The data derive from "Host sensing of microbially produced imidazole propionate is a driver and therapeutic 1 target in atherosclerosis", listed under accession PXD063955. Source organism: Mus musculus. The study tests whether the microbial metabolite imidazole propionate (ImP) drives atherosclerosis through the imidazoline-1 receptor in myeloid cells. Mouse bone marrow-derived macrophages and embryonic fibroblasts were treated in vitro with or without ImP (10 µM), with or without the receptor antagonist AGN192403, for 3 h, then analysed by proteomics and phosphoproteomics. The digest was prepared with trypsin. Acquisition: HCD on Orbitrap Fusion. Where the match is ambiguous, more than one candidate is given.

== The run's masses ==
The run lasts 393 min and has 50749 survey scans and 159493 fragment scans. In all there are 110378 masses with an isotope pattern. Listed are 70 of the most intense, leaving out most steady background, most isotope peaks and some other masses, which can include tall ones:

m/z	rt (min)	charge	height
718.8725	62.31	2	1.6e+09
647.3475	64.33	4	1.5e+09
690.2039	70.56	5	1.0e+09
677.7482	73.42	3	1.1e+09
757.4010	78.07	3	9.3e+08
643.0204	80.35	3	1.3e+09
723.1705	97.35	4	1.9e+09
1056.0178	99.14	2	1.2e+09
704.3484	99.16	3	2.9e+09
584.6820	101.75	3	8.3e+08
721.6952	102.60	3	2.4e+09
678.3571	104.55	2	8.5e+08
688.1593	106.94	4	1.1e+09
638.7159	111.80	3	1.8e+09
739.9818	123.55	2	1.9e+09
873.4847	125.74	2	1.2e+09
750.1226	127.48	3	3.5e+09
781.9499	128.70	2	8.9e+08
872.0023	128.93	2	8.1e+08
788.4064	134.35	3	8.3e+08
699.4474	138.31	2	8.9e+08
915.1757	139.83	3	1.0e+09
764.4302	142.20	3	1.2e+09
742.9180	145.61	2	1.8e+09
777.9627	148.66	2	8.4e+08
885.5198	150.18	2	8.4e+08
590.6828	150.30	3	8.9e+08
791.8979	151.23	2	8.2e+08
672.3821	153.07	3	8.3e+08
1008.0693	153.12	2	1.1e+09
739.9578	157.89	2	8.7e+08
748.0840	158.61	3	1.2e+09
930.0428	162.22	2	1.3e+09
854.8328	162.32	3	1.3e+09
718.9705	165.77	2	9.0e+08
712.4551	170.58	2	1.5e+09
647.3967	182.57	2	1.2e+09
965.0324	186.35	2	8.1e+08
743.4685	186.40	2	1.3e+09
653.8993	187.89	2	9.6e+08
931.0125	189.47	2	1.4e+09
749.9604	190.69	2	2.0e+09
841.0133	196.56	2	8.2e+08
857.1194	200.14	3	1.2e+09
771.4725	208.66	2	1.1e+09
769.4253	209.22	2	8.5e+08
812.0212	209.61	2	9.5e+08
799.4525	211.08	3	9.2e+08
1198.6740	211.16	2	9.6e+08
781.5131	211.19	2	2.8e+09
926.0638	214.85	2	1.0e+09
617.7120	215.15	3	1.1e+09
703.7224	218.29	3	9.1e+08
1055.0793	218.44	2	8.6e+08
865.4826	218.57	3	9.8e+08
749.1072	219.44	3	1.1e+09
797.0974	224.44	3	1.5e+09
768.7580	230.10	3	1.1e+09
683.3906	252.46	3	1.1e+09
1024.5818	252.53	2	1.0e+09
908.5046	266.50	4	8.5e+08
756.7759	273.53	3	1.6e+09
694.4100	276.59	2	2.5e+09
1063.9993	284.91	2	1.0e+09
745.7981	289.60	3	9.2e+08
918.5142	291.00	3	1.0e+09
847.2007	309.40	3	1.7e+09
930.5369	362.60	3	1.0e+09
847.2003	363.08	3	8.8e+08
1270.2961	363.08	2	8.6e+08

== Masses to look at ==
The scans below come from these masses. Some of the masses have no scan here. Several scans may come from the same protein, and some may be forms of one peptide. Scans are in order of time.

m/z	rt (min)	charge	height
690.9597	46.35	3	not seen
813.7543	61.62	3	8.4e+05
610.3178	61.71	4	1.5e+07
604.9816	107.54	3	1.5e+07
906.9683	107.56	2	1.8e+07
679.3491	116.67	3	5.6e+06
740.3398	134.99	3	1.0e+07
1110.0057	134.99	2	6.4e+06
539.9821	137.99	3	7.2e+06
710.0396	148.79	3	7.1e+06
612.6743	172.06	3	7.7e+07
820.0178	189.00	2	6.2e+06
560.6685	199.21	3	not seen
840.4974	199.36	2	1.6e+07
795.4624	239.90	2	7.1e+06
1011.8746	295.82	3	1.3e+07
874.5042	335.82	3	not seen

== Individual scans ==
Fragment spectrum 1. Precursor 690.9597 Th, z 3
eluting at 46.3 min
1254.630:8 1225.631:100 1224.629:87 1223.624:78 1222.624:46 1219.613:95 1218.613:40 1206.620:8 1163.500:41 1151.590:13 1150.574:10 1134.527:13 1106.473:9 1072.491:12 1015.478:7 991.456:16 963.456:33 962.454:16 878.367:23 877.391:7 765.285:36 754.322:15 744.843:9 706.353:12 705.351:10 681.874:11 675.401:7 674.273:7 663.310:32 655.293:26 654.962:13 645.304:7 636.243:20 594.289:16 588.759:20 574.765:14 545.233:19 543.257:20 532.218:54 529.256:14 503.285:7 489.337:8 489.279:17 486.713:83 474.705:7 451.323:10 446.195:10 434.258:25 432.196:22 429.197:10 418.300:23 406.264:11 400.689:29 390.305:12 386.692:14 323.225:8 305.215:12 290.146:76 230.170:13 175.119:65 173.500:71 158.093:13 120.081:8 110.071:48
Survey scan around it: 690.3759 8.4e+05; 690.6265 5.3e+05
Rank 1: none found

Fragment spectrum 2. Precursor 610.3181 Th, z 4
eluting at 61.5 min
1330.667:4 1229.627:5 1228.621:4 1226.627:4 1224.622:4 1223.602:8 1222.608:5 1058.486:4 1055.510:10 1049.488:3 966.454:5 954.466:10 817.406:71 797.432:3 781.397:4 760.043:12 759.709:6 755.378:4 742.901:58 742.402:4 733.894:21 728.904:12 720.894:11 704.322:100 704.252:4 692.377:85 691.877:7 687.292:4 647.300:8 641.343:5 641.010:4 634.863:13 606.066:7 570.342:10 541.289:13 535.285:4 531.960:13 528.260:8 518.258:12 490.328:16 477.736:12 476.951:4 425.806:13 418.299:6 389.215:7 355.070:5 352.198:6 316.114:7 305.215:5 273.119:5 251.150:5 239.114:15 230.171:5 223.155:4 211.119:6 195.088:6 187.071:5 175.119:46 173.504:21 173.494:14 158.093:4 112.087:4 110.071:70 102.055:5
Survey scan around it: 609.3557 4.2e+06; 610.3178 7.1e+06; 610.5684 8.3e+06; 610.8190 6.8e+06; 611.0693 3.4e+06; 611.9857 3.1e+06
Rank 1: [+304.2071]-LK[+304.2071]EC[+57.0215]EDTHLGEEVDR
Reliability: confident
Annotation: 102.055 = imm. E, 110.071 = imm. H, 112.087 = imm. R-NH3, 158.093 = y1-NH3+, 175.119 = y1+, 187.071 = int(GE), 211.119 = int(TH-CO), 223.155 = int(HL-CO), 239.114 = int(TH), 251.150 = int(HL), 273.119 = y2-NH3+, 305.215 = whole tag, 316.114 = int(GEE), 352.198 = int(THL), 389.215 = y3+, 418.299 = b1+, 425.806 = b2++, 477.736 = y8++, 490.328 = b3++, 518.258 = y4+, 528.260 = y9++, 541.289 = b8+++, 570.342 = b4++, 606.066 = parent-NH3++++, 634.863 = b5++, 641.010 = b11+++, 641.343 = b11+++ isotope, 647.300 = y5+, 687.292 = y6-NH3+, 692.377 = b6++, 704.322 = y6+, 733.894 = b7-H2O++, 742.901 = b7++, 755.378 = b14+++, 817.406 = y7+, 954.466 = y8+, 1055.510 = y9+

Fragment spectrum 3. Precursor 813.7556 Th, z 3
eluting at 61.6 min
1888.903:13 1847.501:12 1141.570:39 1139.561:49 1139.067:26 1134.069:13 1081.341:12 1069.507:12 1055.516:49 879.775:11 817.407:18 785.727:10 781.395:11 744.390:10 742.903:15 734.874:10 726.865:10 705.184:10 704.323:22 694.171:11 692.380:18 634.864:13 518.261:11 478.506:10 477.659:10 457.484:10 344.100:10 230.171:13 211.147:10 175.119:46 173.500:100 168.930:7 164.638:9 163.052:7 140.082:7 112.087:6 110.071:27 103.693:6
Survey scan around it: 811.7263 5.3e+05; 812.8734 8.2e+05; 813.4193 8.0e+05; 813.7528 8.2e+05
Rank 1: [+304.2071]-LK[+304.2071]EC[+57.0215]EDTHLGEEVDR picked at isotope +1
Reliability: confident
Annotation: 110.071 = imm. H, 112.087 = imm. R-NH3, 175.119 = y1+, 518.261 = y4+, 634.864 = b5++, 692.380 = b6++, 704.323 = y6+, 742.903 = b7++, 817.407 = y7+, 1055.516 = y9+

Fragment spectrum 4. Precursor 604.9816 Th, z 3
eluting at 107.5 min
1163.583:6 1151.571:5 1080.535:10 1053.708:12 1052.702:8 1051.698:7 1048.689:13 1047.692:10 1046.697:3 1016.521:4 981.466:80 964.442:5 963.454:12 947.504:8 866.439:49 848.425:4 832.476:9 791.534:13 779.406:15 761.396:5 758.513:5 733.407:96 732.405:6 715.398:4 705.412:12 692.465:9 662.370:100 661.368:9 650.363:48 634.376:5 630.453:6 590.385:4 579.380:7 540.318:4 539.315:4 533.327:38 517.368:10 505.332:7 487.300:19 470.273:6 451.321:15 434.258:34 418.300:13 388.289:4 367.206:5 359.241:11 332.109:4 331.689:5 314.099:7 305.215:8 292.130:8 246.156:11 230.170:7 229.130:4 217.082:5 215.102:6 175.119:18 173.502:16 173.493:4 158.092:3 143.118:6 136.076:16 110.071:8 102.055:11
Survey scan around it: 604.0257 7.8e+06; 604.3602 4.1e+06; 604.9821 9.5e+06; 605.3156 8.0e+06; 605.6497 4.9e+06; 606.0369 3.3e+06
Rank 1: [+304.2071]-EVEAVDSEYQLAR
Reliability: confident
Annotation: 102.055 = imm. E, 136.076 = imm. Y, 158.092 = y1-NH3+, 175.119 = y1+, 215.102 = int(VD), 217.082 = int(SE), 229.130 = y2-NH3+, 246.156 = y2+, 292.130 = int(YQ), 305.215 = whole tag, 314.099 = int(DSE-H2O), 332.109 = int(DSE), 359.241 = y3+, 434.258 = b1+, 470.273 = y4-NH3+, 487.300 = y4+, 505.332 = a2+, 533.327 = b2+, 634.376 = a3+, 650.363 = y5+, 662.370 = b3+, 705.412 = a4+, 715.398 = b4-H2O+, 733.407 = b4+, 761.396 = y6-H2O+, 779.406 = y6+, 832.476 = b5+, 848.425 = y7-H2O+, 866.439 = y7+, 947.504 = b6+, 963.454 = y8-H2O+, 964.442 = y8-NH3+, 981.466 = y8+, 1016.521 = b7-H2O+, 1080.535 = y9+, 1151.571 = y10+, 1163.583 = b8+

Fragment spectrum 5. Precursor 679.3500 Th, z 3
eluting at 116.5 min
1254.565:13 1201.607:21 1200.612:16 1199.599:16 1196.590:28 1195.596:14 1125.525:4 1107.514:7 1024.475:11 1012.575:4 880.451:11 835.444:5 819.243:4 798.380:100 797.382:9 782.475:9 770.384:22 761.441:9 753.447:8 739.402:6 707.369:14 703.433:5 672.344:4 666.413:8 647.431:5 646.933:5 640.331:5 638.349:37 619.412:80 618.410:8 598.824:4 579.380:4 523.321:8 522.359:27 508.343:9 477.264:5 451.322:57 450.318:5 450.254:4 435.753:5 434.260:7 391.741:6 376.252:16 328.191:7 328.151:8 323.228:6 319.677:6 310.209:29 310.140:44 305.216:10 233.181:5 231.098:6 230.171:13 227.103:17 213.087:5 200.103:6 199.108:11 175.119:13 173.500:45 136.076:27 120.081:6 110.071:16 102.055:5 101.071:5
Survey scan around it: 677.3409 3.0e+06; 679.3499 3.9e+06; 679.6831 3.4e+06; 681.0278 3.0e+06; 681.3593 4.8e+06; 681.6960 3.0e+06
Rank 1: [+304.2071]-AFDC[+57.0215]PETEYPAK[+304.2071]
Reliability: confident
Annotation: 102.055 = imm. E, 120.081 = imm. F, 136.076 = imm. Y, 199.108 = int(PE-CO), 213.087 = int(ET-H2O), 227.103 = int(PE), 231.098 = int(ET), 305.216 = whole tag, 310.140 = int(PET-H2O), 310.209 = y3++, 328.151 = int(PET), 376.252 = b1+, 391.741 = y4++, 451.322 = y1+, 522.359 = y2+, 523.321 = b2+, 619.412 = y3+, 638.349 = b3+, 770.384 = a4+, 782.475 = y4+, 798.380 = b4+, 1012.575 = y6+, 1024.475 = b6+, 1107.514 = b7-H2O+, 1125.525 = b7+, 1254.565 = b8+

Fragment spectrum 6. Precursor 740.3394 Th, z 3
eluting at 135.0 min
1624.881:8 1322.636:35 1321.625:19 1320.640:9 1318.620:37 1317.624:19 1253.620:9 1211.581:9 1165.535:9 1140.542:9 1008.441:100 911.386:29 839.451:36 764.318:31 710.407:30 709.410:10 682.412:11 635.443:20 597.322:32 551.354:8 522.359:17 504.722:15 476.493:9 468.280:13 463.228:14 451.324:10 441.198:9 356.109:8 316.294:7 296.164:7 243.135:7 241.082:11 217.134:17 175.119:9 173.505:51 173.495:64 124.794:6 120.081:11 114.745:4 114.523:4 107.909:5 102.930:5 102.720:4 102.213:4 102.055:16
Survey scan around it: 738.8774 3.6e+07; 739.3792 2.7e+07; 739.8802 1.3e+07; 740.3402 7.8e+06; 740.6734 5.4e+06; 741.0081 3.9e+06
Rank 1: [+304.2071]-YELEEDGAPFGEDSNSR
Reliability: confident
Annotation: 102.055 = imm. E, 120.081 = imm. F, 175.119 = y1+, 243.135 = int(EL), 463.228 = y4+, 468.280 = b1+, 504.722 = y9++, 597.322 = b2+, 682.412 = a3+, 710.407 = b3+, 764.318 = y7+, 839.451 = b4+, 911.386 = y8+, 1008.441 = y9+, 1140.542 = b7+, 1211.581 = b8+

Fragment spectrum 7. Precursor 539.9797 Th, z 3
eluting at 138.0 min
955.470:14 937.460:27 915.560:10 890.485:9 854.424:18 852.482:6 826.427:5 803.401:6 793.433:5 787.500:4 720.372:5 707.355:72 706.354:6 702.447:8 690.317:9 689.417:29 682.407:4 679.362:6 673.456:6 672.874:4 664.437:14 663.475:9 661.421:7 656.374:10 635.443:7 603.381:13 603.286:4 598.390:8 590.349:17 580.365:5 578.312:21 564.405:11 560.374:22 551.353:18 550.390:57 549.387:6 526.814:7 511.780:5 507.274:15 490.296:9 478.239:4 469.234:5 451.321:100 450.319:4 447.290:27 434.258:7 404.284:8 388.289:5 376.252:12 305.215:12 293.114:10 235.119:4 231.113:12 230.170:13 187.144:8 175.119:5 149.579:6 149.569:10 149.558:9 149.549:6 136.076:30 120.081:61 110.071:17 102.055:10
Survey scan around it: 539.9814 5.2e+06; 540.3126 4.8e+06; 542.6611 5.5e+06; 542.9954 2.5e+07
Rank 1: [+304.2071]-ANLVLLSGANEGR
Reliability: probable
Annotation: 102.055 = imm. E, 175.119 = y1+, 305.215 = whole tag, 376.252 = b1+, 490.296 = b2+, 603.286 = y6+, 603.381 = b3+, 690.317 = y7+, 702.447 = b4+, 803.401 = y8+
Likely co-fragmented peptide: [+304.2071]-EVGVYEALK[+304.2071] [z=3] - 451.321 = y1+, 564.405 = y2+, 590.349 = b3+, 635.443 = y3+, 689.417 = b4+, 852.482 = b5+

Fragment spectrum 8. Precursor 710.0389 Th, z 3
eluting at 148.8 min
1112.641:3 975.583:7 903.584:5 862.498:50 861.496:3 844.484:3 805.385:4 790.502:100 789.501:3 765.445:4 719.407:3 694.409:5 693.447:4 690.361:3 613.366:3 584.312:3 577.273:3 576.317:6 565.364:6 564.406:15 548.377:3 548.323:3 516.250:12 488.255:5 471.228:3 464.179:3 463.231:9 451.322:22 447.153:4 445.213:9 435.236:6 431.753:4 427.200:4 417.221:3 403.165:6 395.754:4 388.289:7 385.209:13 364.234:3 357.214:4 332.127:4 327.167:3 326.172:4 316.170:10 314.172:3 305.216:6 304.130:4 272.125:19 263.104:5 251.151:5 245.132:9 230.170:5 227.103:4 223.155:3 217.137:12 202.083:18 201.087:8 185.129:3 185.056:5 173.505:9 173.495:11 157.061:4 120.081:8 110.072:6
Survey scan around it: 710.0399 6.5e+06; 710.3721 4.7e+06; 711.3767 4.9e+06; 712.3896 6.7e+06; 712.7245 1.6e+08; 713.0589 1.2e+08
Rank 1: SNFDLNPDLHLPAENK[+304.2071]
Reliability: confident
Annotation: 110.072 = imm. H, 120.081 = imm. F, 185.056 = b2-NH3+, 202.083 = b2+, 305.216 = whole tag, 326.172 = int(PDL), 332.127 = b3-NH3+, 364.234 = int(LHL), 431.753 = y5++, 447.153 = b4-NH3+, 451.322 = y1+, 463.231 = int(PDLH), 464.179 = b4+, 565.364 = y2+, 576.317 = int(PDLHL), 577.273 = b10++, 613.366 = y8++, 694.409 = y3+, 719.407 = y10++, 765.445 = y4+, 844.484 = y5-H2O+, 862.498 = y5+, 975.583 = y6+, 1112.641 = y7+

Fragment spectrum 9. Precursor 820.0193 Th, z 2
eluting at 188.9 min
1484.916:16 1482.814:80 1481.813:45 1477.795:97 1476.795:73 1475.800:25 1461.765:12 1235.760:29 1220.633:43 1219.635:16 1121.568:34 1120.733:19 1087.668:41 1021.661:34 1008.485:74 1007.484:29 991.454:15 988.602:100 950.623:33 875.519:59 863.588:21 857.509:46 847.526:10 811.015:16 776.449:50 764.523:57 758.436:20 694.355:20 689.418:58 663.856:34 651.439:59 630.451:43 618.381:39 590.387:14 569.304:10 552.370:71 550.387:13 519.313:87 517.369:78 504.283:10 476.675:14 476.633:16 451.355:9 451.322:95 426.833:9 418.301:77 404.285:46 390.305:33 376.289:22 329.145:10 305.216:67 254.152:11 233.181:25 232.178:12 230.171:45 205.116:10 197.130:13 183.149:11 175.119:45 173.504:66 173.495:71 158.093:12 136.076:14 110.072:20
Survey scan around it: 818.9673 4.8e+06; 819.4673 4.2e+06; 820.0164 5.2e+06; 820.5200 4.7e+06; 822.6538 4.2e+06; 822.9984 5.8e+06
Rank 1: [+304.2071]-VDVASVIVTK[+304.2071]
Reliability: confident
Annotation: 305.216 = whole tag, 376.289 = a1+, 404.285 = b1+, 451.322 = y1+, 519.313 = b2+, 552.370 = y2+, 590.387 = a3+, 618.381 = b3+, 651.439 = y3+, 689.418 = b4+, 758.436 = b5-H2O+, 764.523 = y4+, 776.449 = b5+, 811.015 = parent-H2O++, 847.526 = a6+, 857.509 = b6-H2O+, 863.588 = y5+, 875.519 = b6+, 950.623 = y6+, 988.602 = b7+, 1021.661 = y7+, 1087.668 = b8+, 1120.733 = y8+, 1235.760 = y9+

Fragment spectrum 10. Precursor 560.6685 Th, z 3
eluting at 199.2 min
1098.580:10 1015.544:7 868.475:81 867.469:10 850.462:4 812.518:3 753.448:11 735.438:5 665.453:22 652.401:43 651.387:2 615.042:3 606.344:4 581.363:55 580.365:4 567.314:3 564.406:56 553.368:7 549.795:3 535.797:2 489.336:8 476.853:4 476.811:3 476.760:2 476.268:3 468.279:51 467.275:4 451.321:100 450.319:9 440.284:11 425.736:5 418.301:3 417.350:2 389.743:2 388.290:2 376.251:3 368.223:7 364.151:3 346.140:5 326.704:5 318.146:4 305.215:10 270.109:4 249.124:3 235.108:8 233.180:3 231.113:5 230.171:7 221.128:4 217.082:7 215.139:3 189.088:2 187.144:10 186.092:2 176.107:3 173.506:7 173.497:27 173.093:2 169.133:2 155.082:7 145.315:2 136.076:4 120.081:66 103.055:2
Rank 1: [+304.2071]-YIATDFTLK[+304.2071]
Reliability: confident
Annotation: 120.081 = imm. F, 136.076 = imm. Y, 155.082 = int(AT-H2O), 173.093 = int(AT), 187.144 = int(TL-CO), 189.088 = int(TD-CO), 215.139 = int(TL), 217.082 = int(TD), 221.128 = int(FT-CO), 231.113 = int(FT-H2O), 249.124 = int(FT), 305.215 = whole tag, 346.140 = int(TDF-H2O), 364.151 = int(TDF), 440.284 = a1+, 451.321 = y1+, 468.279 = b1+, 553.368 = a2+, 564.406 = y2+, 581.363 = b2+, 652.401 = b3+, 665.453 = y3+, 735.438 = b4-H2O+, 753.448 = b4+, 812.518 = y4+, 850.462 = b5-H2O+, 868.475 = b5+, 1015.544 = b6+, 1098.580 = b7-H2O+

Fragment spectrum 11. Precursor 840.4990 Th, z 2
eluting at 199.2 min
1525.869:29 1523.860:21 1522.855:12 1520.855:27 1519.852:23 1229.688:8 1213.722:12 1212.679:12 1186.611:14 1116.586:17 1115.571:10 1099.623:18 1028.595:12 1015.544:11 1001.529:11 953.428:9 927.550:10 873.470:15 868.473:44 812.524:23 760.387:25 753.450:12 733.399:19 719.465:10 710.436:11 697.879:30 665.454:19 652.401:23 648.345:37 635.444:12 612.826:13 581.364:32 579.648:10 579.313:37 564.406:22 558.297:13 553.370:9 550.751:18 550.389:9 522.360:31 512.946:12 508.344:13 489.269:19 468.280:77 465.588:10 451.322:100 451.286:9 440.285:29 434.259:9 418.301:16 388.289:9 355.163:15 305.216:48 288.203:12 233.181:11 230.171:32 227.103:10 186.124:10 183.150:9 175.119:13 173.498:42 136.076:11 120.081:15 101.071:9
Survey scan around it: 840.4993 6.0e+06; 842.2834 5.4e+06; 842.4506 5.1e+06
Same neutral mass as scan 10, at another charge and at about the same time. The peaks in common include scan 10's b3+, b4+, b5+, b6+, y1+, y2+, y3+ and y4+.
Rank 1: [+304.2071]-YIATDFTLK[+304.2071]
Reliability: confident
Annotation: 120.081 = imm. F, 136.076 = imm. Y, 305.216 = whole tag, 440.285 = a1+, 451.322 = y1+, 468.280 = b1+, 553.370 = a2+, 564.406 = y2+, 581.364 = b2+, 652.401 = b3+, 665.454 = y3+, 753.450 = b4+, 812.524 = y4+, 868.473 = b5+, 927.550 = y5+, 1015.544 = b6+, 1028.595 = y6+, 1116.586 = b7+, 1229.688 = b8+

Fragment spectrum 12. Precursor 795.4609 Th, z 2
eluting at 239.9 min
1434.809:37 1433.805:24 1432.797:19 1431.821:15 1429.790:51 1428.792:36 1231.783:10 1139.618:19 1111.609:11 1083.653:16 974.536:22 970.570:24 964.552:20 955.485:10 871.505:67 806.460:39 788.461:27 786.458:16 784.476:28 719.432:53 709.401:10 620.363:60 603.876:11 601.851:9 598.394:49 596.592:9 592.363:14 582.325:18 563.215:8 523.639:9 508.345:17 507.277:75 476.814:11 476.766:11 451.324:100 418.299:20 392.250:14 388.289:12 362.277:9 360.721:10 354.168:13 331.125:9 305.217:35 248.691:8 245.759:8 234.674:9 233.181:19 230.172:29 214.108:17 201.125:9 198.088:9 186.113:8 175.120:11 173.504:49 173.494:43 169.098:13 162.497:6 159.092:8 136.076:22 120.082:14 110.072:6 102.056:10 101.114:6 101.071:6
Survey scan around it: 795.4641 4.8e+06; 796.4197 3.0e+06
Rank 1: [+304.2071]-SDLVSWFK[+304.2071]
Reliability: confident
Annotation: 120.082 = imm. F, 159.092 = imm. W, 305.217 = whole tag, 392.250 = b1+, 451.324 = y1+, 507.277 = b2+, 592.363 = a3+, 598.394 = y2+, 620.363 = b3+, 719.432 = b4+, 784.476 = y3+, 786.458 = parent-H2O++, 788.461 = b5-H2O+, 806.460 = b5+, 871.505 = y4+, 970.570 = y5+, 974.536 = b6-H2O+, 1083.653 = y6+, 1139.618 = b7+

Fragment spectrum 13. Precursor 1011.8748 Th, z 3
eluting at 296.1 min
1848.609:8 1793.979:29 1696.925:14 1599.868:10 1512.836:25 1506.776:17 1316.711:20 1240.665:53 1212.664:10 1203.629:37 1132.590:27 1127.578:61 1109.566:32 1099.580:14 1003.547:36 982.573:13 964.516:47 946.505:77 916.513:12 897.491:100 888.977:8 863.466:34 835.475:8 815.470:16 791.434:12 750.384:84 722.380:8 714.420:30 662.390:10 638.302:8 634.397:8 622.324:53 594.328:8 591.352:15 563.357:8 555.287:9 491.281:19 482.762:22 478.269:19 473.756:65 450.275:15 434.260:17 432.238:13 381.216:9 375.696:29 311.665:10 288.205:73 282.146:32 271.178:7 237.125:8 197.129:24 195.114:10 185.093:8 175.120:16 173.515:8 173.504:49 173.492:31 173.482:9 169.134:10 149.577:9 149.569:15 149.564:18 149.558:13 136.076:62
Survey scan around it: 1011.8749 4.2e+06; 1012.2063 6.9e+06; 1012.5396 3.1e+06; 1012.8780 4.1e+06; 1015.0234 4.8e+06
Rank 1: [+304.2071]-EGMQLTYLPPSPVLAESTTPITDIR
Reliability: confident
Annotation: 136.076 = imm. Y, 169.134 = int(PV-CO), 175.120 = y1+, 185.093 = int(PS), 195.114 = int(PP), 197.129 = int(PV), 271.178 = y2-NH3+, 282.146 = int(PPS), 288.205 = y2+, 381.216 = int(PSPV), 434.260 = b1+, 478.269 = int(PPSPV), 491.281 = b2+, 591.352 = int(PPSPVL), 594.328 = a3+, 622.324 = b3+, 714.420 = y6+, 750.384 = b4+, 791.434 = y15-H2O++, 815.470 = y7+, 835.475 = a5+, 863.466 = b5+, 888.977 = y17-NH3++, 897.491 = y17++, 916.513 = y8+, 946.505 = b6-H2O+, 964.516 = b6+, 1003.547 = y9+, 1099.580 = a7+, 1109.566 = b7-H2O+, 1127.578 = b7+, 1132.590 = y10+, 1203.629 = y11+, 1212.664 = a8+, 1240.665 = b8+, 1316.711 = y12+, 1512.836 = y14+, 1599.868 = y15+, 1696.925 = y16+, 1793.979 = y17+

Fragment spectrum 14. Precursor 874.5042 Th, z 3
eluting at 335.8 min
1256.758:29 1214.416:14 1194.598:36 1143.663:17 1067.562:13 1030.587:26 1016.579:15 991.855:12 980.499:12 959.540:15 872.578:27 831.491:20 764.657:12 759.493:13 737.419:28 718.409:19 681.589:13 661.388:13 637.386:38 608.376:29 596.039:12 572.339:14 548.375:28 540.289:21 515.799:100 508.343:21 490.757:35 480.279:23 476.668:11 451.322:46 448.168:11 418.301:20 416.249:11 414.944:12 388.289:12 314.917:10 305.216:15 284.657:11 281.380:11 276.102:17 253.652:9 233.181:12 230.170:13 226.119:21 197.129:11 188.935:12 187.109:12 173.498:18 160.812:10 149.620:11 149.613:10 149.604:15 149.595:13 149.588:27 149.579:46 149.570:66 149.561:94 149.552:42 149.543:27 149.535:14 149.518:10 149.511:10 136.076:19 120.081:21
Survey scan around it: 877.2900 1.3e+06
Rank 1: [+304.2071]-LQN[+0.9840]GLQALLISDLSNVEGK[+304.2071]
Reliability: probable
Alternatives: [+304.2071]-LQ[+0.9840]NGLQALLISDLSNVEGK[+304.2071], unlikely
The site of the modification is ambiguous.
Annotation, taking the likeliest candidate: 305.216 = whole tag, 418.301 = b1+, 451.322 = y1+, 508.343 = y2+, 637.386 = y3+, 661.388 = b3+, 718.409 = b4+, 831.491 = b5+, 1030.587 = b7+, 1143.663 = b8+, 1256.758 = b9+

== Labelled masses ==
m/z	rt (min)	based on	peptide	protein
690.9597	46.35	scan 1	not assigned	-
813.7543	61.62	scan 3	[+304.2071]-LK[+304.2071]EC[+57.0215]EDTHLGEEVDR picked at isotope +1	Nrdc
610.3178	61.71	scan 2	[+304.2071]-LK[+304.2071]EC[+57.0215]EDTHLGEEVDR	Nrdc
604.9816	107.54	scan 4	[+304.2071]-EVEAVDSEYQLAR	Nrdc
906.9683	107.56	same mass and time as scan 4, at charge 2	[+304.2071]-EVEAVDSEYQLAR	Nrdc
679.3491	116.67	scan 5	[+304.2071]-AFDC[+57.0215]PETEYPAK[+304.2071]	Nrdc
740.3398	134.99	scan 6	[+304.2071]-YELEEDGAPFGEDSNSR	Nrdc
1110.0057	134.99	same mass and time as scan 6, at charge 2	[+304.2071]-YELEEDGAPFGEDSNSR	Nrdc
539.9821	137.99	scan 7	[+304.2071]-ANLVLLSGANEGR	Nrdc
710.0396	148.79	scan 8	SNFDLNPDLHLPAENK[+304.2071]	Nrdc
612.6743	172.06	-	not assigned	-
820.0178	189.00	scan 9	[+304.2071]-VDVASVIVTK[+304.2071]	Srp54
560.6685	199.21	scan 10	[+304.2071]-YIATDFTLK[+304.2071]	Nrdc
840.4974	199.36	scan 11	[+304.2071]-YIATDFTLK[+304.2071]	Nrdc
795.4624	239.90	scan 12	[+304.2071]-SDLVSWFK[+304.2071]	Nrdc
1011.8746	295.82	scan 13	[+304.2071]-EGMQLTYLPPSPVLAESTTPITDIR	Nrdc
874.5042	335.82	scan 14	[+304.2071]-LQN[+0.9840]GLQALLISDLSNVEGK[+304.2071] (site uncertain)	Nrdc

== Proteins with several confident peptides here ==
- Scans 2, 3, 4, 5, 6, 7, 8, 10, 11, 12, 13 and 14: 10 peptides of Nardilysin (Nrdc, Q8BHG1). These scans cover residues 115-133, 318-330, 618-630, 657-693, 1035-1049, 1077-1084 and 1104-1145 of its 1161 residues.